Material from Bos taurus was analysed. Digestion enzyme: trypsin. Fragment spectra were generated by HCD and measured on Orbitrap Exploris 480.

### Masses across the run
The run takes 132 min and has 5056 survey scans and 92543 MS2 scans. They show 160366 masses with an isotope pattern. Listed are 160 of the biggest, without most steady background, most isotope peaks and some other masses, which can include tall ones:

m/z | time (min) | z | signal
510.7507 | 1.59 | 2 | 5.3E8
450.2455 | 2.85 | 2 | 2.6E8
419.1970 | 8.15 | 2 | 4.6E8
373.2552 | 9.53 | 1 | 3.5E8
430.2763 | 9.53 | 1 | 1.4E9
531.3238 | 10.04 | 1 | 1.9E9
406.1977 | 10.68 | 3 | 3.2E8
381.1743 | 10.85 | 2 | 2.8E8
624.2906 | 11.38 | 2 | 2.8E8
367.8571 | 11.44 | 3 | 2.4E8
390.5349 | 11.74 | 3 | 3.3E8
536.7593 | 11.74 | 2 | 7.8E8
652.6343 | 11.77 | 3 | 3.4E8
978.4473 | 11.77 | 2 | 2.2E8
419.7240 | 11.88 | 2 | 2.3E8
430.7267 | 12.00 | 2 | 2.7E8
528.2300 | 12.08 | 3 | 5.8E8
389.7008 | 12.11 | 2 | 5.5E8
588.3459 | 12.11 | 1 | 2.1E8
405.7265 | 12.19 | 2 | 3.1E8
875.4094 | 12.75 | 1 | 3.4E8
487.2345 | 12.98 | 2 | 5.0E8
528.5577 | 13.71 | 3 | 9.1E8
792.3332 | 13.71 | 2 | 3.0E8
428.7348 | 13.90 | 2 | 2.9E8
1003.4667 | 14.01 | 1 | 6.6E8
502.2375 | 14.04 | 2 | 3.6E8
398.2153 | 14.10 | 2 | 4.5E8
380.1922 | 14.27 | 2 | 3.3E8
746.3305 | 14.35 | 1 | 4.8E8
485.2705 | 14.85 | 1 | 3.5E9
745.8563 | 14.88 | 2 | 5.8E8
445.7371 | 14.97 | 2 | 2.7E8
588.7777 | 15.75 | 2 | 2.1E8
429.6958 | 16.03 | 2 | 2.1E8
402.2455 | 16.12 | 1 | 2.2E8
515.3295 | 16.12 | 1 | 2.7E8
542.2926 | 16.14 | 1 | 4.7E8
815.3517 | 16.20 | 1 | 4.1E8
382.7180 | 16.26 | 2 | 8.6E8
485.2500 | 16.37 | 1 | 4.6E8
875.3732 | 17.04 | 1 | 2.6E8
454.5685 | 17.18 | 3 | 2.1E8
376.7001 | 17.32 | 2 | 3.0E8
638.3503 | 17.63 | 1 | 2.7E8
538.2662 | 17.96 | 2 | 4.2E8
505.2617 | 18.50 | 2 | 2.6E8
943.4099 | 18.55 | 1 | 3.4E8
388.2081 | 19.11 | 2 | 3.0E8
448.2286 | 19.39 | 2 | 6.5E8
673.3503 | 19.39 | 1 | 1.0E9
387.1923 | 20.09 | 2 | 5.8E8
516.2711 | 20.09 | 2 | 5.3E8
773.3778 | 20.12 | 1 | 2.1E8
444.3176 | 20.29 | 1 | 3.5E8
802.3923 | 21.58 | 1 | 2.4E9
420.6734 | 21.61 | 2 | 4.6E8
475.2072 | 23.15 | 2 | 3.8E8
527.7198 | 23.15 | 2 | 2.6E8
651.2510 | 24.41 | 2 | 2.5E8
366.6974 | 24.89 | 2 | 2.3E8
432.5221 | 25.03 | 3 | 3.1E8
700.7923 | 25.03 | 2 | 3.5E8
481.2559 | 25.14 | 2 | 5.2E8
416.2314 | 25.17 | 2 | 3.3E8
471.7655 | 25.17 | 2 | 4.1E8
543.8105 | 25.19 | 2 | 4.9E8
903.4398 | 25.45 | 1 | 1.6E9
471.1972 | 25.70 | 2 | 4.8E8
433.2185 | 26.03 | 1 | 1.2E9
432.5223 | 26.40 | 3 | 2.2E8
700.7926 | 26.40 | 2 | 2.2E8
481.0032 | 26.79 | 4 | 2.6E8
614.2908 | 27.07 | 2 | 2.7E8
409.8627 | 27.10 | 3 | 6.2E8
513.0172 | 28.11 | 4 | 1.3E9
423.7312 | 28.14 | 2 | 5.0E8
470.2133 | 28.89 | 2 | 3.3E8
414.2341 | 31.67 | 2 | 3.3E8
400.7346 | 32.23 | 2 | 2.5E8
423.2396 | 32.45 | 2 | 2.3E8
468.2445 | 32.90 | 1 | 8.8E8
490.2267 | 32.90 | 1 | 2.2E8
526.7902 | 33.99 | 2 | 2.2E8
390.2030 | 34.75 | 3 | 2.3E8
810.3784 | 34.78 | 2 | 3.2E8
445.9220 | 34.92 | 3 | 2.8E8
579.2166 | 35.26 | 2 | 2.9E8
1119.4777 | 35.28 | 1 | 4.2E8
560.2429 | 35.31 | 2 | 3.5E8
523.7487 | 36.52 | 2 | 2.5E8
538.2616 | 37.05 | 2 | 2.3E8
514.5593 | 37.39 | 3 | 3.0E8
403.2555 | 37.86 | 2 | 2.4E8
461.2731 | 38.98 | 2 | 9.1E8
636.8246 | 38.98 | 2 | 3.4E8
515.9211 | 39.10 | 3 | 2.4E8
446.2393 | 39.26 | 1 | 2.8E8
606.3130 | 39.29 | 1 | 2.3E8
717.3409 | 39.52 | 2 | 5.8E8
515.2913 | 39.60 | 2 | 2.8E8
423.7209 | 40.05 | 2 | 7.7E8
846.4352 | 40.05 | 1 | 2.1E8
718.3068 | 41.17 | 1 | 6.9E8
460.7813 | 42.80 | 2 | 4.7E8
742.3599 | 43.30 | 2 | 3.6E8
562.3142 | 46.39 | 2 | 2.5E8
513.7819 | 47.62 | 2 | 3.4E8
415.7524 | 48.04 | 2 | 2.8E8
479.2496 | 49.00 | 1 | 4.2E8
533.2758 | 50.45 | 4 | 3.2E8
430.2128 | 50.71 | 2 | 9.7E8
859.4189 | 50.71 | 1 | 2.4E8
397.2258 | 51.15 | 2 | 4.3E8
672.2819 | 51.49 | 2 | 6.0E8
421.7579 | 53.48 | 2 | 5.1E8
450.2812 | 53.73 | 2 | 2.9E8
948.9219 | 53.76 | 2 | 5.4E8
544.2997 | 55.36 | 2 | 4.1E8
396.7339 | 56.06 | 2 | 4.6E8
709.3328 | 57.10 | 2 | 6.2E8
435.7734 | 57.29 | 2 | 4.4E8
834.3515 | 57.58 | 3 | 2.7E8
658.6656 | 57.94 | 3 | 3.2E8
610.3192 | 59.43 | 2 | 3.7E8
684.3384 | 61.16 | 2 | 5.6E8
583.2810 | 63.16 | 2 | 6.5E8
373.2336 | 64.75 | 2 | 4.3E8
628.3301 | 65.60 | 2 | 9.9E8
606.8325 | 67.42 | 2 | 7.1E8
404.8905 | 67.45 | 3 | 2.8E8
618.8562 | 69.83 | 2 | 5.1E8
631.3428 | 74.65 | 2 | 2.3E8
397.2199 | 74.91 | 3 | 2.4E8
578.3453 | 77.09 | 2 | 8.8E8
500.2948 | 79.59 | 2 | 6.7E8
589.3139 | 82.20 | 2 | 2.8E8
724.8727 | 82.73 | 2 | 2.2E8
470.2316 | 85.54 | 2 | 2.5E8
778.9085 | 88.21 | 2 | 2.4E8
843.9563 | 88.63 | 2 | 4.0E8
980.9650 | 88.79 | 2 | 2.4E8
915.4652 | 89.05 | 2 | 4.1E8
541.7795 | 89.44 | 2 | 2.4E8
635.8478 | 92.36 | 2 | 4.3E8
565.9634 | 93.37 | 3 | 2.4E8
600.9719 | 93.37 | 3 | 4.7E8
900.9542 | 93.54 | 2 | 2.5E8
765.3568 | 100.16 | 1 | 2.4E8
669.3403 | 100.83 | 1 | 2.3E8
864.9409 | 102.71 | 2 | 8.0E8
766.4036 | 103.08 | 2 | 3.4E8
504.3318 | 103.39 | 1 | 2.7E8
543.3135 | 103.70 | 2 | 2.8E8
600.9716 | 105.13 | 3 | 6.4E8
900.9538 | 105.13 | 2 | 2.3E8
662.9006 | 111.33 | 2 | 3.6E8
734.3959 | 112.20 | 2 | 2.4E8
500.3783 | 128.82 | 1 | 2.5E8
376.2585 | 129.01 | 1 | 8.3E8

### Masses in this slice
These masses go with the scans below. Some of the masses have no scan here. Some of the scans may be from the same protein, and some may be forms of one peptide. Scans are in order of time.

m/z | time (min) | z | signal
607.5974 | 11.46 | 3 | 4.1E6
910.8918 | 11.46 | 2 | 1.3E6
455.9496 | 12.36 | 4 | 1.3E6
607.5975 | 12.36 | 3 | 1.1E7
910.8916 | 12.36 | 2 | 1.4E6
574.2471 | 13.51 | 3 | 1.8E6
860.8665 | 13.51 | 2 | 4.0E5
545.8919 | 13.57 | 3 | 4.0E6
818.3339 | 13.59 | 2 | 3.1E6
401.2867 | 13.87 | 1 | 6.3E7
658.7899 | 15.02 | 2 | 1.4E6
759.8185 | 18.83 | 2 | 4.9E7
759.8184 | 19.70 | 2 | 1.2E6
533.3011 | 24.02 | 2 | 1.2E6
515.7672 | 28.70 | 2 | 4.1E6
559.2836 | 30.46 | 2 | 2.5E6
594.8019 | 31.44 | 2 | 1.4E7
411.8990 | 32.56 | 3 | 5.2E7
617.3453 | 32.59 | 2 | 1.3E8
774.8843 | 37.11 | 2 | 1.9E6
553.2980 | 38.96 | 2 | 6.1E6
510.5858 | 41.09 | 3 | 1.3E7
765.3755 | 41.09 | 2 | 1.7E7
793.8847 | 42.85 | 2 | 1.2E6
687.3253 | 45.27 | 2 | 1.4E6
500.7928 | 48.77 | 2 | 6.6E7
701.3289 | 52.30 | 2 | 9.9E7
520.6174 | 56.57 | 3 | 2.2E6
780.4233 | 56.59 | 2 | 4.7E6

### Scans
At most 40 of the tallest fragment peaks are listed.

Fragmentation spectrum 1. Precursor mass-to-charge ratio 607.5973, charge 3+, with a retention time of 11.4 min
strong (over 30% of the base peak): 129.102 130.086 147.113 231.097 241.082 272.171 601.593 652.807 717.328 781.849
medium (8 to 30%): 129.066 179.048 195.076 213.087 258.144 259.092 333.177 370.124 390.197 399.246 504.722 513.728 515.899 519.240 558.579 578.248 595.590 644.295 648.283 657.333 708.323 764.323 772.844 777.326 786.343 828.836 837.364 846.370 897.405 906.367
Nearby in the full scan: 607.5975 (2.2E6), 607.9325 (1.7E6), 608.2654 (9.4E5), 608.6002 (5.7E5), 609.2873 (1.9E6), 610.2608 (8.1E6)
Call: EEEEGRGKEEEEGGEK (confidence 99%)
Source protein: Cyclic nucleotide-gated channel beta-1 (CNGB1, Q28181)
Annotated peaks: y1-H2O = 129.102 | y1-NH3 = 130.086 | y1 = 147.113 | a2 = 231.097 | b2-H2O = 241.082 | y2-H2O = 258.144 | b2 = 259.092 | y3 = 333.177 | b3-H2O = 370.124 | y4 = 390.197 | internal GRGK = 399.246 | b9-H2O^2+ = 513.728 | y5 = 519.240 | b10-H2O^2+ = 578.248 | prec-H2O^3+ = 601.593 | y12-NH3^2+ = 644.295 | y6 = 648.283 | y12^2+ = 652.807 | y13-H2O^2+ = 708.323 | y13^2+ = 717.328 | y14-H2O^2+ = 772.844 | y7 = 777.326 | y14^2+ = 781.849 | b15-H2O^2+ = 828.836 | y15-H2O^2+ = 837.364 | y15^2+ = 846.370 | b8-H2O = 897.405 | y8 = 906.367

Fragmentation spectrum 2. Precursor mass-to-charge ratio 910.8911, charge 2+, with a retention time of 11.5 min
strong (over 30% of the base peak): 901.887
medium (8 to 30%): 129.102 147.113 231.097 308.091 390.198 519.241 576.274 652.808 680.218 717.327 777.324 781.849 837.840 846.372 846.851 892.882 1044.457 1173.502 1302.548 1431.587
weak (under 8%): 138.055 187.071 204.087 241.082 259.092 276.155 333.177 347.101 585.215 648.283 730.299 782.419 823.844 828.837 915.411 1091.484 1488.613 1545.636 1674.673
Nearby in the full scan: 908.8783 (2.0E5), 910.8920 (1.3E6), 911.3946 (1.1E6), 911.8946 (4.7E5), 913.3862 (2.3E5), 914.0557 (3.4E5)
The same neutral mass as scan 1, at another charge and at about the same time. Recurring here: scan 1's y4, y5, y6, y7, y12^2+, y13^2+, y14^2+ and y15^2+.
Call: EEEEGRGKEEEEGGEK (confidence 99%)
Source protein: Cyclic nucleotide-gated channel beta-1 (CNGB1, Q28181)
Annotated peaks: y1-H2O = 129.102 | y1 = 147.113 | internal EG = 187.071 | a2 = 231.097 | b2-H2O = 241.082 | b2 = 259.092 | y2 = 276.155 | y3 = 333.177 | y4 = 390.198 | y5 = 519.241 | y6 = 648.283 | y12^2+ = 652.808 | y13^2+ = 717.327 | b6 = 730.299 | y7 = 777.324 | y14^2+ = 781.849 | b15-H2O^2+ = 828.837 | b15^2+ = 837.840 | y15^2+ = 846.372 | prec-H2O^2+ = 901.887 | b8 = 915.411 | b9 = 1044.457 | y10 = 1091.484 | b10 = 1173.502 | b11 = 1302.548 | b12 = 1431.587 | b13 = 1488.613 | b14 = 1545.636 | b15 = 1674.673

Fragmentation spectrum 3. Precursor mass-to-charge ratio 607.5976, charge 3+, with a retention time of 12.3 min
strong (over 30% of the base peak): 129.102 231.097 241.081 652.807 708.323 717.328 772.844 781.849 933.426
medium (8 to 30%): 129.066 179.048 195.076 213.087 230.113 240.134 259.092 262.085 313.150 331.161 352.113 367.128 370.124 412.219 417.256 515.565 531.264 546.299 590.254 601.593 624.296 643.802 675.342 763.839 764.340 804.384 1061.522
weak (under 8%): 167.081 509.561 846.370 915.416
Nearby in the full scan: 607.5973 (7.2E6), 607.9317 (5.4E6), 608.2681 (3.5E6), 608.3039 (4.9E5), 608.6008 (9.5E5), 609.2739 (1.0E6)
Call: EEEEGGEKEEEEGRGK (confidence 99%)
Source protein: Cyclic nucleotide-gated channel beta-1 (CNGB1, Q28181)
Annotated peaks: y1-H2O = 129.102 | a2 = 231.097 | b2-H2O = 241.081 | b2 = 259.092 | b3-H2O = 370.124 | y4 = 417.256 | y9^2+ = 531.264 | y5 = 546.299 | prec-H2O^3+ = 601.593 | y11^2+ = 624.296 | y12-H2O^2+ = 643.802 | y12^2+ = 652.807 | y6 = 675.342 | y13-H2O^2+ = 708.323 | y13^2+ = 717.328 | y14-H2O^2+ = 772.844 | y14^2+ = 781.849 | y7 = 804.384 | y15^2+ = 846.370 | y8-H2O = 915.416 | y8 = 933.426 | y9 = 1061.522

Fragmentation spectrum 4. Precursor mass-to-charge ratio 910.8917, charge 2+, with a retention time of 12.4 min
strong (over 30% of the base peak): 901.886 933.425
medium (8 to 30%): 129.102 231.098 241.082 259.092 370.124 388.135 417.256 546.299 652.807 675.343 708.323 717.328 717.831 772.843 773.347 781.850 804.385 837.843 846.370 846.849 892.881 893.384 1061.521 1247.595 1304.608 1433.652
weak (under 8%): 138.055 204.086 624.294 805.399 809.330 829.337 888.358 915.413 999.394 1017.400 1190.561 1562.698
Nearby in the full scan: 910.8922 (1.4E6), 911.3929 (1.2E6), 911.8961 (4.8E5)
Same neutral mass as scan 3, at another charge and at about the same time. The peaks in common include that scan's y7, y8, y9, y11^2+, y12^2+, y13^2+, y14^2+ and y15^2+.
Call: EEEEGGEKEEEEGRGK (confidence 99%)
Source protein: Cyclic nucleotide-gated channel beta-1 (CNGB1, Q28181)
Annotated peaks: y1-H2O = 129.102 | a2 = 231.098 | b2-H2O = 241.082 | b2 = 259.092 | b3-H2O = 370.124 | b3 = 388.135 | y4 = 417.256 | y5 = 546.299 | y11^2+ = 624.294 | y12^2+ = 652.807 | y6 = 675.343 | y13-H2O^2+ = 708.323 | y13^2+ = 717.328 | y13^2+ iso1 = 717.831 | y14-H2O^2+ = 772.843 | y14-H2O^2+ iso1 = 773.347 | y14^2+ = 781.850 | y7 = 804.385 | b14^2+ = 809.330 | b15^2+ = 837.843 | y15^2+ = 846.370 | b8 = 888.358 | prec-H2O^2+ = 901.886 | y8-H2O = 915.413 | y8 = 933.425 | b9-H2O = 999.394 | b9 = 1017.400 | y9 = 1061.521 | y10 = 1190.561 | y11 = 1247.595 | y12 = 1304.608 | y13 = 1433.652 | y14 = 1562.698

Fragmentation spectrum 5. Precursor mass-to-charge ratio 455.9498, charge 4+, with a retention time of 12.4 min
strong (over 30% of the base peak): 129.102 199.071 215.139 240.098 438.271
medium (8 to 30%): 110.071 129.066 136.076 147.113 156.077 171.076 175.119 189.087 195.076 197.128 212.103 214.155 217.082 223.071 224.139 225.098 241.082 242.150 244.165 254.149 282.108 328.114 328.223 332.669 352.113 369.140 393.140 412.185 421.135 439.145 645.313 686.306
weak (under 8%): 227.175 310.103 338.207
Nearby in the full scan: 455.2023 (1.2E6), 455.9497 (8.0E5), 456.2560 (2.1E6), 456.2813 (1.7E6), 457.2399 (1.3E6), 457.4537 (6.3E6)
Call: EEEEGGEKEEEEGRGK (confidence 60%)
Source protein: Cyclic nucleotide-gated channel beta-1 (CNGB1, Q28181), if the peptide is right
Annotated peaks: y1-H2O = 129.102 | y1 = 147.113 | b2-H2O = 241.082

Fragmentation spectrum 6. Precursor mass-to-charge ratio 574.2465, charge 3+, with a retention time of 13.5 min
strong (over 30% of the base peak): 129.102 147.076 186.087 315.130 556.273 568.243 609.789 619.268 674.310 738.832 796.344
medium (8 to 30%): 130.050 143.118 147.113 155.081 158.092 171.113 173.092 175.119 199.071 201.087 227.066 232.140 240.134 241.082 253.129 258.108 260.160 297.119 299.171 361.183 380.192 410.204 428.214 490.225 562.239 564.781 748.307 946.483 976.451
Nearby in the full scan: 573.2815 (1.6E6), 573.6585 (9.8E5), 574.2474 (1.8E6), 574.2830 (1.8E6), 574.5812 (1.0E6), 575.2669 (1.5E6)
Call: EDEEGREKEEEEGR (confidence 99%)
Source protein: Cyclic nucleotide-gated channel beta-1 (CNGB1, Q28181)
Annotated peaks: y1-NH3 = 158.092 | y1 = 175.119 | b2-H2O = 227.066 | y2 = 232.140 | y3 = 361.183 | y4 = 490.225 | prec-H2O^3+ = 568.243 | y10^2+ = 609.789 | y5 = 619.268 | y11^2+ = 674.310 | y12^2+ = 738.832 | y6 = 748.307 | y13^2+ = 796.344

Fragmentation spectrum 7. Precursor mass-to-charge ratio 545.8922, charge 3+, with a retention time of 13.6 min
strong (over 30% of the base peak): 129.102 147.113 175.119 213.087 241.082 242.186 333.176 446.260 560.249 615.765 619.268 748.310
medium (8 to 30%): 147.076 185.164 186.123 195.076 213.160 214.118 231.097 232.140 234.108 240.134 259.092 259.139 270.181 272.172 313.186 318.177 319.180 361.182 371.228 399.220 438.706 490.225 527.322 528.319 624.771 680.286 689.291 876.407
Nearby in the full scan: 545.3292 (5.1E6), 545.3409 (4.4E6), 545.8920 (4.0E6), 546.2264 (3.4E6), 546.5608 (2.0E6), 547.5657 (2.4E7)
Relative to scan 4, the neutral mass is about 185.11 Da lighter. Shared peaks include scan 4's b2. Moved by the same mass: scan 4's y4 to 232.140 (y2 here), y5 to 361.182 (y3 here), y6 to 490.225 (y4 here), y7 to 619.268 (y5 here), y8 to 748.310 (y6 here).
Call: EEEEGGEKEEEEGR (confidence 99%)
Source protein: Cyclic nucleotide-gated channel beta-1 (CNGB1, Q28181)
Annotated peaks: y1 = 175.119 | a2 = 231.097 | y2 = 232.140 | b2-H2O = 241.082 | b2 = 259.092 | y3 = 361.182 | y7^2+ = 438.706 | y4 = 490.225 | y10^2+ = 560.249 | y11-H2O^2+ = 615.765 | y5 = 619.268 | y11^2+ = 624.771 | y12-H2O^2+ = 680.286 | y12^2+ = 689.291 | y6 = 748.310 | y7 = 876.407

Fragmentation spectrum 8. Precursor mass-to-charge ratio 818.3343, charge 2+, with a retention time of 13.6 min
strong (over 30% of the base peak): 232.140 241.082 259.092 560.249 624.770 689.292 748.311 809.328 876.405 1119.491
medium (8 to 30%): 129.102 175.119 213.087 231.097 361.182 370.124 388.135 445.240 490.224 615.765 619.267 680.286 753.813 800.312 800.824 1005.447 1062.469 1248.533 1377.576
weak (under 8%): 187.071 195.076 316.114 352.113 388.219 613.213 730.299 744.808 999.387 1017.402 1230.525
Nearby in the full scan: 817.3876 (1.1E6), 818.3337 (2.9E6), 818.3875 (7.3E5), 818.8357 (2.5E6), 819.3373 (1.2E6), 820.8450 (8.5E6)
Same neutral mass as scan 7, at another charge and at about the same time. The peaks in common include that scan's y3, y4, y5, y6, y7, y10^2+, y11^2+ and y12^2+.
Call: EEEEGGEKEEEEGR (confidence 99%)
Source protein: Cyclic nucleotide-gated channel beta-1 (CNGB1, Q28181)
Annotated peaks: y1 = 175.119 | internal EG = 187.071 | a2 = 231.097 | y2 = 232.140 | b2-H2O = 241.082 | b2 = 259.092 | internal EEG = 316.114 | y3 = 361.182 | b3-H2O = 370.124 | b3 = 388.135 | y4 = 490.224 | y10^2+ = 560.249 | b6-H2O = 613.213 | y11-H2O^2+ = 615.765 | y5 = 619.267 | y11^2+ = 624.770 | y12-H2O^2+ = 680.286 | y12^2+ = 689.292 | y6-H2O = 730.299 | y13-H2O^2+ = 744.808 | y6 = 748.311 | y13^2+ = 753.813 | prec-H2O^2+ = 809.328 | y7 = 876.405 | b9-H2O = 999.387 | y8 = 1005.447 | b9 = 1017.402 | y9 = 1062.469 | y10 = 1119.491 | y11-H2O = 1230.525 | y11 = 1248.533 | y12 = 1377.576

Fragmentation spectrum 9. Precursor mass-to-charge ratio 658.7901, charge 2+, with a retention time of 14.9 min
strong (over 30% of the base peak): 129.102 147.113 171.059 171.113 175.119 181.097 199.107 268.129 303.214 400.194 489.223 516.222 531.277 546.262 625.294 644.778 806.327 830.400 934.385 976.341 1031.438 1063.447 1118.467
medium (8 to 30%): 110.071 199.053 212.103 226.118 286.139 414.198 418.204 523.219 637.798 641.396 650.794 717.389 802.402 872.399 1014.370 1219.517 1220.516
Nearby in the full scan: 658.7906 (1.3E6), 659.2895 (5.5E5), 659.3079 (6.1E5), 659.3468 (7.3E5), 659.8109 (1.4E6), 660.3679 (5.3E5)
Call: PTSPQGTDDQDR (confidence 99%)
Source protein: Cyclic nucleotide-gated channel beta-1 (CNGB1, Q28181)
Annotated peaks: a2 = 171.113 | y1 = 175.119 | b2-H2O = 181.097 | b2 = 199.107 | internal PQ = 226.118 | b3-H2O = 268.129 | b3 = 286.139 | y3-H2O = 400.194 | internal TSPQ = 414.198 | y3 = 418.204 | y9^2+ = 516.222 | y7 = 806.327 | y8 = 934.385 | y9 = 1031.438 | y10 = 1118.467 | y11 = 1219.517 | y11 iso1 = 1220.516

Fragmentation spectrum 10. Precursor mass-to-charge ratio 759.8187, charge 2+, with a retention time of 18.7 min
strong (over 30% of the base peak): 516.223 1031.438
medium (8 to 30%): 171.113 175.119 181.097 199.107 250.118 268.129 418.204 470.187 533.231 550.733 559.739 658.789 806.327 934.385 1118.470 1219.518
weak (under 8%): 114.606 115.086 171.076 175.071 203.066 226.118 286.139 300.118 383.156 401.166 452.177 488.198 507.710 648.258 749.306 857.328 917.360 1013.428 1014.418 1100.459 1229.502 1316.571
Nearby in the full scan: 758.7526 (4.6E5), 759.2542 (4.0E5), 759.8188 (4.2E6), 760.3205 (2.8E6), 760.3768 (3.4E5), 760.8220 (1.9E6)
Against scan 9, the neutral mass is about 202.06 Da heavier. The peaks in common include that scan's y1, y3, y7, y8, y9, y9^2+, y10 and y11. Shifted by that mass: scan 9's b2 to 401.166 (b4 here), b3 to 488.198 (b5 here).
Call: SDPTSPQGTDDQDR (confidence 99%)
Source protein: Cyclic nucleotide-gated channel beta-1 (CNGB1, Q28181)
Annotated peaks: internal PT-CO = 171.113 | a2 = 175.071 | y1 = 175.119 | internal PT-H2O = 181.097 | internal PT = 199.107 | b2 = 203.066 | internal PQ = 226.118 | internal PTS-H2O = 268.129 | internal PTS = 286.139 | b3 = 300.118 | b4-H2O = 383.156 | b4 = 401.166 | y3 = 418.204 | b5-H2O = 470.187 | b5 = 488.198 | y9-NH3^2+ = 507.710 | y9^2+ = 516.223 | y4 = 533.231 | y10-H2O^2+ = 550.733 | y10^2+ = 559.739 | y5 = 648.258 | y12^2+ = 658.789 | y6 = 749.306 | y7 = 806.327 | y8-NH3 = 917.360 | y8 = 934.385 | y9-H2O = 1013.428 | y9-NH3 = 1014.418 | y9 = 1031.438 | y10-H2O = 1100.459 | y10 = 1118.470 | y11 = 1219.518 | b12 = 1229.502 | y12 = 1316.571

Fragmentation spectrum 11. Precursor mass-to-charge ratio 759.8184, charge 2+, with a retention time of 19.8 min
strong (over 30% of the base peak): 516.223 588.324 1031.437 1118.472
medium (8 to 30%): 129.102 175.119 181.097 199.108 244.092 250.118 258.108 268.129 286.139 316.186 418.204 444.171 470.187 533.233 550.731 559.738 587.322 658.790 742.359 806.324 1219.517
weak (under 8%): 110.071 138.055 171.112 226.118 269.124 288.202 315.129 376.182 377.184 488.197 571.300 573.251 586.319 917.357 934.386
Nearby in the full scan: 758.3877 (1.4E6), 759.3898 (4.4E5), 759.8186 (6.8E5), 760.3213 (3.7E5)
The same precursor as scan 10. Recurring here: scan 10's y7, y8, y9, y9^2+, y10, y10^2+, y11 and y12^2+.
Call: SDPTSPQGTDDQDR (confidence 99%)
Source protein: Cyclic nucleotide-gated channel beta-1 (CNGB1, Q28181)
Annotated peaks: internal PT-CO = 171.112 | y1 = 175.119 | internal PT-H2O = 181.097 | internal PT = 199.108 | internal PQ = 226.118 | internal DQ = 244.092 | internal PTS-H2O = 268.129 | internal PTS = 286.139 | y3 = 418.204 | b5-H2O = 470.187 | b5 = 488.197 | y9^2+ = 516.223 | y4 = 533.233 | y10-H2O^2+ = 550.731 | y10^2+ = 559.738 | y12^2+ = 658.790 | y7 = 806.324 | y8-NH3 = 917.357 | y8 = 934.386 | y9 = 1031.437 | y10 = 1118.472 | y11 = 1219.517

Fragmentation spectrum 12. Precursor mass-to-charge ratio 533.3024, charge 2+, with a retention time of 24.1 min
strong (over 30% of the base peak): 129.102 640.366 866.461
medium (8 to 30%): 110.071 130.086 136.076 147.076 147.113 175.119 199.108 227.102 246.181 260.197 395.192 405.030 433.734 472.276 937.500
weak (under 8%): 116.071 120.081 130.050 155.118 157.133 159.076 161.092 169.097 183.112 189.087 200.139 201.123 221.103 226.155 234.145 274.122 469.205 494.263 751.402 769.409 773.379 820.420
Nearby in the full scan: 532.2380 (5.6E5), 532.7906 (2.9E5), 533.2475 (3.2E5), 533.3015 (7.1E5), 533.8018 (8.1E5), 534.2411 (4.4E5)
Call: KAPEPAPEVK (confidence 99%)
Source protein: Cyclic nucleotide-gated channel beta-1 (CNGB1, Q28181)
Annotated peaks: y1-H2O = 129.102 | y1-NH3 = 130.086 | y1 = 147.113 | internal AP = 169.097 | b2-NH3 = 183.112 | internal PE-CO = 199.108 | b2 = 200.139 | internal PE = 227.102 | y2 = 246.181 | internal APEP = 395.192 | y8^2+ = 433.734 | y4 = 472.276 | internal PAPEV = 494.263 | y6 = 640.366 | y7-H2O = 751.402 | y7 = 769.409 | b8 = 820.420 | y8 = 866.461 | y9 = 937.500

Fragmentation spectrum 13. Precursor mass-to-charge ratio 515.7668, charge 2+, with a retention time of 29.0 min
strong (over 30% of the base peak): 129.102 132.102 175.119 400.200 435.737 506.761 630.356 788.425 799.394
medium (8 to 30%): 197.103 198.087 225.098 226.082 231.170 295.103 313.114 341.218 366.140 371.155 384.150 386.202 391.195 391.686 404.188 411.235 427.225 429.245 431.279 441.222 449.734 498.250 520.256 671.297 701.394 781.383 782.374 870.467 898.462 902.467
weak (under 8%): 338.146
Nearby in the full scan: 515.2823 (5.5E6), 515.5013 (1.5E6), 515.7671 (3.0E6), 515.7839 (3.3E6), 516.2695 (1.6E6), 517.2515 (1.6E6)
Call: QNSAIINDR (confidence 99%)
Source protein: Cyclic nucleotide-gated channel beta-1 (CNGB1, Q28181)
Annotated peaks: y1 = 175.119 | b2-H2O = 225.098 | b2-NH3 = 226.082 | b3-NH3 = 313.114 | internal IIN = 341.218 | b4-NH3 = 384.150 | y7-NH3^2+ = 386.202 | y3 = 404.188 | prec-H2O^2+ = 506.761 | y5 = 630.356 | y6 = 701.394 | y7 = 788.425 | y8 = 902.467

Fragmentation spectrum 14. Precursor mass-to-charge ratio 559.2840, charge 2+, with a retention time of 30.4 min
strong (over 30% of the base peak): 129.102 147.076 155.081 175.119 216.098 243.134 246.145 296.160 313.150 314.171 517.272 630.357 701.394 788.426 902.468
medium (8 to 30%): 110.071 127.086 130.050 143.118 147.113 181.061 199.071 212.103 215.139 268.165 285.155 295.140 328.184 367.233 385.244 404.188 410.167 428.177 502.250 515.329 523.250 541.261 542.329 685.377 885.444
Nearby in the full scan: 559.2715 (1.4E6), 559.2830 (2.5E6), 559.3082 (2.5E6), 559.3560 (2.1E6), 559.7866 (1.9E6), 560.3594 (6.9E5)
Relative to scan 13, this peptide measures about 87.03 Da heavier. Shared peaks include scan 13's y1, y3, y5, y6, y7 and y8.
Call: SQNSAIINDR (confidence 99%)
Source protein: Cyclic nucleotide-gated channel beta-1 (CNGB1, Q28181)
Annotated peaks: y1 = 175.119 | b2-NH3 = 199.071 | b2 = 216.098 | internal SAII = 385.244 | y3 = 404.188 | y4 = 517.272 | y5 = 630.357 | y6 = 701.394 | y7 = 788.426 | y8-NH3 = 885.444 | y8 = 902.468

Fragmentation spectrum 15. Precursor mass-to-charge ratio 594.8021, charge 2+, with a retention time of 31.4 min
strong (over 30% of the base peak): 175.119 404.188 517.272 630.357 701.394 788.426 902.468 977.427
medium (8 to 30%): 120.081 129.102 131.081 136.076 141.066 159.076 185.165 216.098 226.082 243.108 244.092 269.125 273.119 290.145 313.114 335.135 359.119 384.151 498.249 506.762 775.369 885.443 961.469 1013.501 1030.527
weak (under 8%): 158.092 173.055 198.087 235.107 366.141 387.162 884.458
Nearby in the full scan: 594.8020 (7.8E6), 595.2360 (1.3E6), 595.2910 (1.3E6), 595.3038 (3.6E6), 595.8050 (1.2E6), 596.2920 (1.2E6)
Against scan 14, the neutral mass is about 71.04 Da heavier. Recurring here: scan 14's y1, y3, y4, y5, y6, y7 and y8.
Call: ASQNSAIINDR (confidence 99%)
Source protein: Cyclic nucleotide-gated channel beta-1 (CNGB1, Q28181)
Annotated peaks: a2 = 131.081 | b2-H2O = 141.066 | y1-NH3 = 158.092 | b2 = 159.076 | y1 = 175.119 | internal SQ-H2O = 198.087 | internal SQ = 216.098 | internal QN = 243.108 | b3-H2O = 269.125 | y2-NH3 = 273.119 | y2 = 290.145 | b4-NH3 = 384.151 | y3-NH3 = 387.162 | y3 = 404.188 | y9-H2O^2+ = 506.762 | y4 = 517.272 | y5 = 630.357 | y6 = 701.394 | y7 = 788.426 | y8-H2O = 884.458 | y8-NH3 = 885.443 | y8 = 902.468 | y9-NH3 = 1013.501 | y9 = 1030.527

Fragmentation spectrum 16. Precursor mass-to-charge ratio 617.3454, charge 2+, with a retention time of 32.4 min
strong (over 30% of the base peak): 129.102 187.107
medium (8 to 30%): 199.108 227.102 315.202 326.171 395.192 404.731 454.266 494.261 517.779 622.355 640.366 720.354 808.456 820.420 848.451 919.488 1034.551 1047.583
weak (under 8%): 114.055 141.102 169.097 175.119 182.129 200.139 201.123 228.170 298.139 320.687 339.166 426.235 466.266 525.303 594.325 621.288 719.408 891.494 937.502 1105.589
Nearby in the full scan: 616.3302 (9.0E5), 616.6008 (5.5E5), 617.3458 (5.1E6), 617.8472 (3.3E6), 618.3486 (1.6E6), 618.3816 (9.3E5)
Relative to scan 12, this peptide measures about 168.09 Da heavier. Recurring here: that scan's b2 and b8. Moved by the same mass: that scan's y1 to 315.202 (y3 here), y4 to 640.366 (y6 here), y6 to 808.456 (y8 here), y7 to 937.502 (y9 here), y8 to 1034.551 (y10 here).
Call: KAPEPAPEVKPA (confidence 99%)
Source protein: Cyclic nucleotide-gated channel beta-1 (CNGB1, Q28181)
Annotated peaks: y2-H2O = 169.097 | b2-H2O = 182.129 | y2 = 187.107 | internal PE-CO = 199.108 | b2 = 200.139 | internal PE = 227.102 | internal VK = 228.170 | internal APE = 298.139 | y3 = 315.202 | y6^2+ = 320.687 | internal PEV = 326.171 | internal APEP = 395.192 | y8^2+ = 404.731 | b4 = 426.235 | internal PEVK = 454.266 | internal PAPEV = 494.261 | y10^2+ = 517.779 | y5-H2O = 525.303 | b6 = 594.325 | internal PEPAPE = 621.288 | y6-H2O = 622.355 | y6 = 640.366 | y8 = 808.456 | b8 = 820.420 | a9 = 891.494 | b9 = 919.488 | y9 = 937.502 | y10 = 1034.551 | b10 = 1047.583 | y11 = 1105.589

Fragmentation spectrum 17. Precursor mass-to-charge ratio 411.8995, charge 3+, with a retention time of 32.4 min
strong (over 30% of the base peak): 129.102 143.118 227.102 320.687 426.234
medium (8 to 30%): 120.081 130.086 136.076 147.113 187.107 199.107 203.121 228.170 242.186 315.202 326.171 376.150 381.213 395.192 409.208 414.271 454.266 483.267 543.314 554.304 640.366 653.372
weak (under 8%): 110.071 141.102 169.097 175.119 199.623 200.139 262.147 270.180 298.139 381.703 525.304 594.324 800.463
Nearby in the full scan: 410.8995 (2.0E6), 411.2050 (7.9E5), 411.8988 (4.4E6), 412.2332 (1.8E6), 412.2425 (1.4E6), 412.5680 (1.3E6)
The same neutral mass as scan 16, at another charge and at about the same time. The peaks in common include scan 16's b2, b4, b6, y2, y3, y6 and y6^2+.
Call: KAPEPAPEVKPA (confidence 99%)
Source protein: Cyclic nucleotide-gated channel beta-1 (CNGB1, Q28181)
Annotated peaks: y2-H2O = 169.097 | y2 = 187.107 | b2 = 200.139 | b5^2+ = 262.147 | internal APE = 298.139 | y3 = 315.202 | y6^2+ = 320.687 | internal PEV = 326.171 | internal APEP = 395.192 | b4-NH3 = 409.208 | y4 = 414.271 | b4 = 426.234 | internal PEVK = 454.266 | y5-H2O = 525.304 | y5 = 543.314 | b6 = 594.324 | y6 = 640.366

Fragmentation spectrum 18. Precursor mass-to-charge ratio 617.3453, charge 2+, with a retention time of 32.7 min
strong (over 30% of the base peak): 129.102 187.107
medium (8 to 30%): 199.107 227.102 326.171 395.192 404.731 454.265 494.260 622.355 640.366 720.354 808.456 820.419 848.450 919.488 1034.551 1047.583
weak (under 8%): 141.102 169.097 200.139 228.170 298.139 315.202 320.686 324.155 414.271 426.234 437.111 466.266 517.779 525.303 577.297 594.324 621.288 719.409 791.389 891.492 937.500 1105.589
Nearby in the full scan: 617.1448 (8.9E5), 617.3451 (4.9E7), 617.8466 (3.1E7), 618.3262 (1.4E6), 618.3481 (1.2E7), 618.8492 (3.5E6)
The same precursor as scan 16 and at about the same time. Shared peaks include that scan's y6, y6^2+, y8, y8^2+, y9, y10, y10^2+ and y11.
Call: KAPEPAPEVKPA (confidence 99%)
Source protein: Cyclic nucleotide-gated channel beta-1 (CNGB1, Q28181)
Annotated peaks: y2-H2O = 169.097 | y2 = 187.107 | internal PE-CO = 199.107 | b2 = 200.139 | internal PE = 227.102 | internal VK = 228.170 | internal APE = 298.139 | y3 = 315.202 | y6^2+ = 320.686 | internal PEP = 324.155 | internal PEV = 326.171 | internal APEP = 395.192 | y8^2+ = 404.731 | y4 = 414.271 | b4 = 426.234 | internal PEVK = 454.265 | internal PAPEV = 494.260 | y10^2+ = 517.779 | y5-H2O = 525.303 | b6-NH3 = 577.297 | b6 = 594.324 | internal PEPAPE = 621.288 | y6-H2O = 622.355 | y6 = 640.366 | y8 = 808.456 | b8 = 820.419 | a9 = 891.492 | b9 = 919.488 | y9 = 937.500 | y10 = 1034.551 | b10 = 1047.583 | y11 = 1105.589

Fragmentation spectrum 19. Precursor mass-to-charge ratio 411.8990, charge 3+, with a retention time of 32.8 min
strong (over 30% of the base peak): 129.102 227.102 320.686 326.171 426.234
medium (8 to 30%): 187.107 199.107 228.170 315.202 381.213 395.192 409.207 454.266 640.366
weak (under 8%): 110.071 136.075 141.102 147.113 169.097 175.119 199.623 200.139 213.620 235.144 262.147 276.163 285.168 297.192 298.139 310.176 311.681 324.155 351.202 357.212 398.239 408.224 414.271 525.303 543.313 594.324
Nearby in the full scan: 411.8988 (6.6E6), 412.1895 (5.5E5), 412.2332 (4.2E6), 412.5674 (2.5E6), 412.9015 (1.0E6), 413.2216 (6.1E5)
The same neutral mass as scan 18, at another charge and at about the same time. The peaks in common include that scan's b2, b4, b6, y2, y3, y4, y6 and y6^2+.
Call: KAPEPAPEVKPA (confidence 99%)
Source protein: Cyclic nucleotide-gated channel beta-1 (CNGB1, Q28181)
Annotated peaks: y2-H2O = 169.097 | y2 = 187.107 | internal PE-CO = 199.107 | b2 = 200.139 | b4^2+ = 213.620 | internal PE = 227.102 | internal VK = 228.170 | b5^2+ = 262.147 | b3 = 297.192 | internal APE = 298.139 | y6-H2O^2+ = 311.681 | y3 = 315.202 | y6^2+ = 320.686 | internal PEP = 324.155 | internal PEV = 326.171 | internal EVK = 357.212 | internal APEP = 395.192 | a4 = 398.239 | b4-H2O = 408.224 | b4-NH3 = 409.207 | y4 = 414.271 | b4 = 426.234 | internal PEVK = 454.266 | y5-H2O = 525.303 | y5 = 543.313 | b6 = 594.324 | y6 = 640.366

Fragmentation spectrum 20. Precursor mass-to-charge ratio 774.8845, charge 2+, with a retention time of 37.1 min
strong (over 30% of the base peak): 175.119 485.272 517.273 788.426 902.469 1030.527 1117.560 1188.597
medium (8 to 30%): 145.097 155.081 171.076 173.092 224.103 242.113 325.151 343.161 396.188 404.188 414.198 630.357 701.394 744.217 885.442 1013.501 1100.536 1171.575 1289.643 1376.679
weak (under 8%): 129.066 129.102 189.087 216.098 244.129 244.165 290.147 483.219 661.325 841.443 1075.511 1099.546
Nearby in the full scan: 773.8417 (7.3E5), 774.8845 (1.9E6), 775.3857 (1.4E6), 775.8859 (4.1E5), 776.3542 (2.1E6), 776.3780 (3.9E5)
Compared with scan 15, the neutral mass is about 360.16 Da heavier. The peaks in common include scan 15's y2, y3, y4, y5, y6, y7, y8 and y9.
Call: ATSTASQNSAIINDR (confidence 99%)
Source protein: Cyclic nucleotide-gated channel beta-1 (CNGB1, Q28181)
Annotated peaks: a2 = 145.097 | b2-H2O = 155.081 | internal TS-H2O = 171.076 | b2 = 173.092 | y1 = 175.119 | internal TS = 189.087 | internal SQ = 216.098 | b3-H2O = 242.113 | y2 = 290.147 | b4-H2O = 343.161 | y3 = 404.188 | b5-H2O = 414.198 | y4 = 517.273 | y5 = 630.357 | y6 = 701.394 | y7 = 788.426 | y8-NH3 = 885.442 | y8 = 902.469 | y9-NH3 = 1013.501 | y9 = 1030.527 | y10-H2O = 1099.546 | y10-NH3 = 1100.536 | y10 = 1117.560 | y11-NH3 = 1171.575 | y11 = 1188.597 | y12 = 1289.643 | y13 = 1376.679

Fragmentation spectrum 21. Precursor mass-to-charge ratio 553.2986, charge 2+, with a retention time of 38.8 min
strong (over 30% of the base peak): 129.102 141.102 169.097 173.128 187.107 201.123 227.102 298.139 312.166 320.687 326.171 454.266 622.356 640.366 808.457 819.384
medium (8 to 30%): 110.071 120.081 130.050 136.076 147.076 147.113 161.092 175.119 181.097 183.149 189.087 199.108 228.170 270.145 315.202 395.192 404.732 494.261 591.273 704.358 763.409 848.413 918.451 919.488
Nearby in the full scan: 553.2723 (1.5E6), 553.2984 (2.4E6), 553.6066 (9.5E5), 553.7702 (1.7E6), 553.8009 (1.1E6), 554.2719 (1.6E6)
Relative to scan 19, this peptide measures about 128.09 Da lighter. Shared peaks include that scan's y2, y3, y6 and y6^2+. Shifted by that mass: that scan's b3 to 169.097 (b2 here), b4 to 298.139 (b3 here).
Call: APEPAPEVKPA (confidence 99%)
Source protein: Cyclic nucleotide-gated channel beta-1 (CNGB1, Q28181)
Annotated peaks: a2 = 141.102 | b2 = 169.097 | y2 = 187.107 | internal PE-CO = 199.108 | internal PE = 227.102 | internal VK = 228.170 | a3 = 270.145 | b3 = 298.139 | y3 = 315.202 | y6^2+ = 320.687 | internal PEV = 326.171 | b4 = 395.192 | y8^2+ = 404.732 | internal PEVK = 454.266 | internal PAPEV = 494.261 | y6-H2O = 622.356 | y6 = 640.366 | y8 = 808.457 | b9 = 919.488

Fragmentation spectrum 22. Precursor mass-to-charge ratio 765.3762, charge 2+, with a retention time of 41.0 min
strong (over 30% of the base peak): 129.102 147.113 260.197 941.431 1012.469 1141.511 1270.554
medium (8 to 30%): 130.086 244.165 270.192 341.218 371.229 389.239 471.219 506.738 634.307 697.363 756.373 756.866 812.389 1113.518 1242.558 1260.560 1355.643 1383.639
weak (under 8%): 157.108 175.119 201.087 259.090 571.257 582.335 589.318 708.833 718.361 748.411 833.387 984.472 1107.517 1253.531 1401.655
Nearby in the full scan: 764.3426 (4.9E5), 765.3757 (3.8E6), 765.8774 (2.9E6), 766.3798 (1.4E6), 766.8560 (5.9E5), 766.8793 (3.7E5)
Call: RLPSQDDEAEELK (confidence 99%)
Source protein: Cyclic nucleotide-gated channel beta-1 (CNGB1, Q28181)
Annotated peaks: y1-H2O = 129.102 | y1-NH3 = 130.086 | y1 = 147.113 | internal EA = 201.087 | internal EE = 259.090 | y2 = 260.197 | b2 = 270.192 | y3-H2O = 371.229 | y3 = 389.239 | b8^2+ = 471.219 | b9^2+ = 506.738 | b10^2+ = 571.257 | b5 = 582.335 | y5 = 589.318 | b6 = 697.363 | y6 = 718.361 | prec-H2O^2+ = 756.373 | prec-NH3^2+ = 756.866 | b7 = 812.389 | y7 = 833.387 | b8 = 941.431 | a9 = 984.472 | b9 = 1012.469 | a10 = 1113.518 | b10 = 1141.511 | y11-H2O = 1242.558 | b11-NH3 = 1253.531 | y11 = 1260.560 | b11 = 1270.554 | y12-H2O = 1355.643 | b12 = 1383.639

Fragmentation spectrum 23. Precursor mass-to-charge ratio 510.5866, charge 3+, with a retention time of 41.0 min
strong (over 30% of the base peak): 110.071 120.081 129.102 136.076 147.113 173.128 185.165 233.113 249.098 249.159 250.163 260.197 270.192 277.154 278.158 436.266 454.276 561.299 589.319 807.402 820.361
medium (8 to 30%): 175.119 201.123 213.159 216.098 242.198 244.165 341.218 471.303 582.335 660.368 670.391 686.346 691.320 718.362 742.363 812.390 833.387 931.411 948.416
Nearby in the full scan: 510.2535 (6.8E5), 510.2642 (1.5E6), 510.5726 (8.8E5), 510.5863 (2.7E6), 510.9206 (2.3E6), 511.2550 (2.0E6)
Same neutral mass as scan 22, in a different charge state and at about the same time. The peaks in common include scan 22's b2, b5, b7, y1, y2, y5, y6 and y7.
Call: RLPSQDDEAEELK (confidence 99%)
Source protein: Cyclic nucleotide-gated channel beta-1 (CNGB1, Q28181)
Annotated peaks: y1-H2O = 129.102 | y1 = 147.113 | b3-H2O^2+ = 175.119 | a2 = 242.198 | y2 = 260.197 | b2 = 270.192 | b4-H2O = 436.266 | b4 = 454.276 | b5 = 582.335 | y5 = 589.319 | y6 = 718.362 | b7 = 812.390 | y7 = 833.387 | y8 = 948.416

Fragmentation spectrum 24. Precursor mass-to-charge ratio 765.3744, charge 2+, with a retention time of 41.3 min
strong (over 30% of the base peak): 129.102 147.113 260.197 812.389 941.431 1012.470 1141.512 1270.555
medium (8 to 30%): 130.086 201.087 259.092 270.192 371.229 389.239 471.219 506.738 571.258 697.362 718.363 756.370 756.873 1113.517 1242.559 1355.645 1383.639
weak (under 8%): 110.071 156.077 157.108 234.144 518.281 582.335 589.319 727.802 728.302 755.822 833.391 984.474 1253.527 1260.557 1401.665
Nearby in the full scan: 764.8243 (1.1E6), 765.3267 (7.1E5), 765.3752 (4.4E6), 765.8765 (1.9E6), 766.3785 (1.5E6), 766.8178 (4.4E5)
Same precursor as scan 22 and at about the same time. The peaks in common include that scan's b12, y1, y2, y3, y5, y6, y7 and y11.
Call: RLPSQDDEAEELK (confidence 99%)
Source protein: Cyclic nucleotide-gated channel beta-1 (CNGB1, Q28181)
Annotated peaks: y1-H2O = 129.102 | y1-NH3 = 130.086 | y1 = 147.113 | internal EA = 201.087 | internal EE = 259.092 | y2 = 260.197 | b2 = 270.192 | y3-H2O = 371.229 | y3 = 389.239 | b8^2+ = 471.219 | b9^2+ = 506.738 | y4 = 518.281 | b10^2+ = 571.258 | b5 = 582.335 | y5 = 589.319 | b6 = 697.362 | y6 = 718.363 | prec-H2O^2+ = 756.370 | prec-H2O^2+ iso1 = 756.873 | b7 = 812.389 | y7 = 833.391 | b8 = 941.431 | a9 = 984.474 | b9 = 1012.470 | a10 = 1113.517 | b10 = 1141.512 | a11 = 1242.559 | b11-NH3 = 1253.527 | y11 = 1260.557 | b11 = 1270.555 | a12 = 1355.645 | b12 = 1383.639

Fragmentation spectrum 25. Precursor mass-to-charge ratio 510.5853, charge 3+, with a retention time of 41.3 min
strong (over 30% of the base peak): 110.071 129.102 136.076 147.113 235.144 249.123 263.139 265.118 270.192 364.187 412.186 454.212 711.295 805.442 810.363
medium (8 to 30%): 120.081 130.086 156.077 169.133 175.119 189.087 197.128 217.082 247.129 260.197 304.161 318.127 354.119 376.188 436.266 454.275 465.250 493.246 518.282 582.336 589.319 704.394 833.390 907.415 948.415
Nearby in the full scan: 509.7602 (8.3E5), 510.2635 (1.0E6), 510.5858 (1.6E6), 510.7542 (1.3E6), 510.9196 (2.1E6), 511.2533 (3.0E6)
The same neutral mass as scan 24, at another charge and at about the same time. The peaks in common include that scan's b2, b5, y1, y2, y4, y5 and y7.
Call: RLPSQDDEAEELK (confidence 99%)
Source protein: Cyclic nucleotide-gated channel beta-1 (CNGB1, Q28181)
Annotated peaks: y1-H2O = 129.102 | y1-NH3 = 130.086 | y1 = 147.113 | b3-H2O^2+ = 175.119 | y2 = 260.197 | b2 = 270.192 | b4-H2O = 436.266 | b4 = 454.275 | y4 = 518.282 | b5 = 582.336 | y5 = 589.319 | y7 = 833.390 | y8 = 948.415

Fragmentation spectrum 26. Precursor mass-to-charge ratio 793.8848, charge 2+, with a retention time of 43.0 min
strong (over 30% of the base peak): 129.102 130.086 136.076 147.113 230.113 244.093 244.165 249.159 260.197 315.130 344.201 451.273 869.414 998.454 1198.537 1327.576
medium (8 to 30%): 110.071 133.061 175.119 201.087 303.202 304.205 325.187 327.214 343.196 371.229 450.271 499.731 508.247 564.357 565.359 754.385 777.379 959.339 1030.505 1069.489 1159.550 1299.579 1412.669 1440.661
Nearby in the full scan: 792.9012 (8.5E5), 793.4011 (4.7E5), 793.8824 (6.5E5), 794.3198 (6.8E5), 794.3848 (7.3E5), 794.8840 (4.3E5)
Call: [+57.0215]-RLPSQDDEAEELK (confidence 40%)
Source protein: Cyclic nucleotide-gated channel beta-1 (CNGB1, Q28181), if the peptide is right
Annotated peaks: y1-H2O = 129.102 | y1-NH3 = 130.086 | y1 = 147.113 | y2 = 260.197 | b2 = 327.214 | y3-H2O = 371.229 | b8^2+ = 499.731 | b6 = 754.385 | b7 = 869.414 | b8 = 998.454 | b9 = 1069.489 | b10 = 1198.537 | a11 = 1299.579 | b11 = 1327.576 | a12 = 1412.669 | b12 = 1440.661

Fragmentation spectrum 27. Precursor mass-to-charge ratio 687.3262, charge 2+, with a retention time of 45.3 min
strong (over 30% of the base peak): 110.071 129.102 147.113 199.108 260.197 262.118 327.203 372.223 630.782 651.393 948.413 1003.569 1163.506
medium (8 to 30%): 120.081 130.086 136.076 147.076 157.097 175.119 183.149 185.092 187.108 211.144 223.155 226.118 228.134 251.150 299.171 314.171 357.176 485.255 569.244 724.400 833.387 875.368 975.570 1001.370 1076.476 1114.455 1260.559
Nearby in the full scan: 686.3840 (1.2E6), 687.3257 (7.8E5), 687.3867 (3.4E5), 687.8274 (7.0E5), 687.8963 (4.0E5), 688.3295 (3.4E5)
Against scan 25, this peptide measures about 156.10 Da lighter. Shared peaks include that scan's y1, y2, y7 and y8.
Call: LPSQDDEAEELK (confidence 99%)
Source protein: Cyclic nucleotide-gated channel beta-1 (CNGB1, Q28181)
Annotated peaks: y1-H2O = 129.102 | y1-NH3 = 130.086 | y1 = 147.113 | a2 = 183.149 | b2 = 211.144 | y2 = 260.197 | y11^2+ = 630.782 | y7 = 833.387 | y8 = 948.413 | y9 = 1076.476 | b10 = 1114.455 | y10 = 1163.506 | y11 = 1260.559

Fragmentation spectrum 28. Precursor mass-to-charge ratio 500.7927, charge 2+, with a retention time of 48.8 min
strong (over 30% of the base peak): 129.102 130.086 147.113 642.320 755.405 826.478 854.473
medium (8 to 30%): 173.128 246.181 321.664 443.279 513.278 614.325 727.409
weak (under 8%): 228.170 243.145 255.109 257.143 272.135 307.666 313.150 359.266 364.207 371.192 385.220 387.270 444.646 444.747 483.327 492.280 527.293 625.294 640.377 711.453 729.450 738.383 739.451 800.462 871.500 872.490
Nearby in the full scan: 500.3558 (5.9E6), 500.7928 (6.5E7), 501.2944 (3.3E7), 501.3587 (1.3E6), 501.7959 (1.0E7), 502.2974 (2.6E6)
Call: DRLQELVK (confidence 99%)
Source protein: Cyclic nucleotide-gated channel beta-1 (CNGB1, Q28181)
Annotated peaks: y1-H2O = 129.102 | y1-NH3 = 130.086 | y1 = 147.113 | y2-H2O = 228.170 | y2 = 246.181 | b2-NH3 = 255.109 | b4^2+ = 257.143 | b2 = 272.135 | b5-NH3^2+ = 313.150 | b5^2+ = 321.664 | y3 = 359.266 | internal LQE = 371.192 | b3 = 385.220 | y7^2+ = 443.279 | prec-NH3^2+ = 492.280 | b4 = 513.278 | internal RLQE = 527.293 | a5 = 614.325 | b5-NH3 = 625.294 | b5 = 642.320 | a6 = 727.409 | y6 = 729.450 | b6-NH3 = 738.383 | b6 = 755.405 | a7 = 826.478 | b7 = 854.473

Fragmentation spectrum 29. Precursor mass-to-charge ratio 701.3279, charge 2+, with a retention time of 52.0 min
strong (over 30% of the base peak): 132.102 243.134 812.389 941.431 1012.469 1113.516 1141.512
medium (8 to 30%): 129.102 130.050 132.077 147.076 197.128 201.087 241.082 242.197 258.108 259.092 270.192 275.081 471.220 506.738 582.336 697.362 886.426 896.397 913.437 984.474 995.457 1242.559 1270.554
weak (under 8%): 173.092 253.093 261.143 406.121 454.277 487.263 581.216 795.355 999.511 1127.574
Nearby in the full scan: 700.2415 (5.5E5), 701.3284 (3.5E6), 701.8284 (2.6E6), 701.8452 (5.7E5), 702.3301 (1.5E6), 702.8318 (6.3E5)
Compared with scan 25, the neutral mass is about 128.09 Da lighter. Shared peaks include that scan's b2, b4 and b5. Moved by the same mass: that scan's y2 to 132.102 (y1 here).
Call: RLPSQDDEAEEL (confidence 99%)
Source protein: Cyclic nucleotide-gated channel beta-1 (CNGB1, Q28181)
Annotated peaks: y1 = 132.102 | internal EA-CO = 173.092 | internal EA = 201.087 | internal EE-H2O = 241.082 | a2 = 242.197 | y2-H2O = 243.134 | internal EE = 259.092 | y2 = 261.143 | b2 = 270.192 | b4 = 454.277 | b8^2+ = 471.220 | b9^2+ = 506.738 | b5 = 582.336 | b6 = 697.362 | b7 = 812.389 | a8 = 913.437 | b8 = 941.431 | a9 = 984.474 | b9 = 1012.469 | a10 = 1113.516 | b10 = 1141.512 | a11 = 1242.559 | b11 = 1270.554

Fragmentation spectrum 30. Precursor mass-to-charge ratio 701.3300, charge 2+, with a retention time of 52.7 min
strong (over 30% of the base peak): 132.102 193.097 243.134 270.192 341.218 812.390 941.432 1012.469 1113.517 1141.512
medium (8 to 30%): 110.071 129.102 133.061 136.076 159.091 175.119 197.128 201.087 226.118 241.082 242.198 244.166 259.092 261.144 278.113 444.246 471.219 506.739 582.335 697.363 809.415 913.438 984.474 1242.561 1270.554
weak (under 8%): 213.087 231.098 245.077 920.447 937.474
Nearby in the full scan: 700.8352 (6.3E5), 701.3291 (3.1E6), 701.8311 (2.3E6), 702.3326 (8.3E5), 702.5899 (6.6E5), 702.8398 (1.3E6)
Same precursor as scan 29. Shared peaks include that scan's b8, b8^2+, b9, b9^2+, b10, b11, y1 and y2.
Call: RLPSQDDEAEEL (confidence 99%)
Source protein: Cyclic nucleotide-gated channel beta-1 (CNGB1, Q28181)
Annotated peaks: y1 = 132.102 | internal EA = 201.087 | internal EE-CO = 231.098 | internal EE-H2O = 241.082 | a2 = 242.198 | y2-H2O = 243.134 | internal DE = 245.077 | internal EE = 259.092 | y2 = 261.144 | b2 = 270.192 | b8^2+ = 471.219 | b9^2+ = 506.739 | b5 = 582.335 | b6 = 697.363 | b7 = 812.390 | a8 = 913.438 | b8 = 941.432 | a9 = 984.474 | b9 = 1012.469 | a10 = 1113.517 | b10 = 1141.512 | a11 = 1242.561 | b11 = 1270.554

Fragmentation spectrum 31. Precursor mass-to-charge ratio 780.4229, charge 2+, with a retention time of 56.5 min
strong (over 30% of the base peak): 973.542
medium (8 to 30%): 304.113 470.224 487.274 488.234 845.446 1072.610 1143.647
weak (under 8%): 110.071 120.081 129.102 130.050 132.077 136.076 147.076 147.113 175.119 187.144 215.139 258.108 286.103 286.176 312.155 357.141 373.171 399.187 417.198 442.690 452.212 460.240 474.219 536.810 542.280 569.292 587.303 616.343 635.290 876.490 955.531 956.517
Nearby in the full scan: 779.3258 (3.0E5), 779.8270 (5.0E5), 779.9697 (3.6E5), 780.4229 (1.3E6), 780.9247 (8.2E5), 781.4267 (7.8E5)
Call: SDTLAVPGSATGSLRK (confidence 90%)
Source protein: Cyclic nucleotide-gated channel beta-1 (CNGB1, Q28181)
Annotated peaks: y1-H2O = 129.102 | y1 = 147.113 | internal TL-CO = 187.144 | internal TL = 215.139 | b3-H2O = 286.103 | internal TLA = 286.176 | b3 = 304.113 | b4-H2O = 399.187 | b4 = 417.198 | a5 = 460.240 | b5-H2O = 470.224 | y10^2+ = 487.274 | b5 = 488.234 | y11^2+ = 536.810 | b6-H2O = 569.292 | b6 = 587.303 | y9 = 876.490 | y10-H2O = 955.531 | y10-NH3 = 956.517 | y10 = 973.542 | y11 = 1072.610 | y12 = 1143.647

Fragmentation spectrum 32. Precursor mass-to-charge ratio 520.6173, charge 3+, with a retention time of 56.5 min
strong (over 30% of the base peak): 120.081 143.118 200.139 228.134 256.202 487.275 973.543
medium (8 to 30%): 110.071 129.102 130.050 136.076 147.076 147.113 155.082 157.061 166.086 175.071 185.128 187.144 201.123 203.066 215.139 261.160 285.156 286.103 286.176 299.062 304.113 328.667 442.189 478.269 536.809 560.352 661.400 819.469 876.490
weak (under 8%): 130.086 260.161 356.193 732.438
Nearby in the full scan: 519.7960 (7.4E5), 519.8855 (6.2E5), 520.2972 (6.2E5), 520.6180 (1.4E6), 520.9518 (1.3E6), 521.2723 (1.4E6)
The same neutral mass as scan 31, at another charge and at about the same time. The peaks in common include scan 31's b3, y1, y9, y10, y10^2+ and y11^2+.
Call: SDTLAVPGSATGSLRK (confidence 99%)
Source protein: Cyclic nucleotide-gated channel beta-1 (CNGB1, Q28181)
Annotated peaks: y1-H2O = 129.102 | y1-NH3 = 130.086 | y1 = 147.113 | internal PG = 155.082 | a2 = 175.071 | internal LA = 185.128 | internal TL-CO = 187.144 | y3-NH3^2+ = 200.139 | internal SL = 201.123 | b2 = 203.066 | internal TL = 215.139 | b3-H2O = 286.103 | internal TLA = 286.176 | b3 = 304.113 | y10-H2O^2+ = 478.269 | y10^2+ = 487.275 | y11^2+ = 536.809 | y5 = 560.352 | y6 = 661.400 | y7 = 732.438 | y8 = 819.469 | y9 = 876.490 | y10 = 973.543

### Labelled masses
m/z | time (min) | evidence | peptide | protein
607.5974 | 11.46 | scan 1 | EEEEGRGKEEEEGGEK | CNGB1
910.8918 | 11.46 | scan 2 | EEEEGRGKEEEEGGEK | CNGB1
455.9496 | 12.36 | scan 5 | EEEEGGEKEEEEGRGK (uncertain) | CNGB1, if the peptide is right
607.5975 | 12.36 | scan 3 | EEEEGGEKEEEEGRGK | CNGB1
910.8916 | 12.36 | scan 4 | EEEEGGEKEEEEGRGK | CNGB1
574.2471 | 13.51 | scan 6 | EDEEGREKEEEEGR | CNGB1
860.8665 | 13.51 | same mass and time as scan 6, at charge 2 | EDEEGREKEEEEGR | CNGB1
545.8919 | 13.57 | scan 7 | EEEEGGEKEEEEGR | CNGB1
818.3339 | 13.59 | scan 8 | EEEEGGEKEEEEGR | CNGB1
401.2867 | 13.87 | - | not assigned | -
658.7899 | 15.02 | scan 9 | PTSPQGTDDQDR | CNGB1
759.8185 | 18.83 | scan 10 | SDPTSPQGTDDQDR | CNGB1
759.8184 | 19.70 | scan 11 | SDPTSPQGTDDQDR | CNGB1
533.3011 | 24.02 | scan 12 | KAPEPAPEVK | CNGB1
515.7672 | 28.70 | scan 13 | QNSAIINDR | CNGB1
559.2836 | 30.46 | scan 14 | SQNSAIINDR | CNGB1
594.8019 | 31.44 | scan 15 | ASQNSAIINDR | CNGB1
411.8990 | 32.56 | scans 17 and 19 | KAPEPAPEVKPA | CNGB1
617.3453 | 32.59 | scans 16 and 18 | KAPEPAPEVKPA | CNGB1
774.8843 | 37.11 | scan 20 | ATSTASQNSAIINDR | CNGB1
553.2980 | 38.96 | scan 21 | APEPAPEVKPA | CNGB1
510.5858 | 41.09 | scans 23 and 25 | RLPSQDDEAEELK | CNGB1
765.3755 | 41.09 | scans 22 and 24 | RLPSQDDEAEELK | CNGB1
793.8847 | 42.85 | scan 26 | [+57.0215]-RLPSQDDEAEELK (only a guess) | CNGB1, if the peptide is right
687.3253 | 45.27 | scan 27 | LPSQDDEAEELK | CNGB1
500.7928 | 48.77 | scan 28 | DRLQELVK | CNGB1
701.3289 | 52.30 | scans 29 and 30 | RLPSQDDEAEEL | CNGB1
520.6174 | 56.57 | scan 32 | SDTLAVPGSATGSLRK | CNGB1
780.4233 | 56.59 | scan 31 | SDTLAVPGSATGSLRK | CNGB1

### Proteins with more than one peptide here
- Scans 1, 2, 3, 4, 6, 7, 8, 9, 10, 11, 12, 13, 14, 15, 16, 17, 18, 19, 20, 21, 22, 23, 24, 25, 27, 28, 29, 30, 31 and 32: 18 peptides of Cyclic nucleotide-gated channel beta-1 (CNGB1, Q28181). These scans cover residues 417-448, 612-640, 653-687 and 719-730 of its 1394 residues. Scans 5 and 26 may belong here too.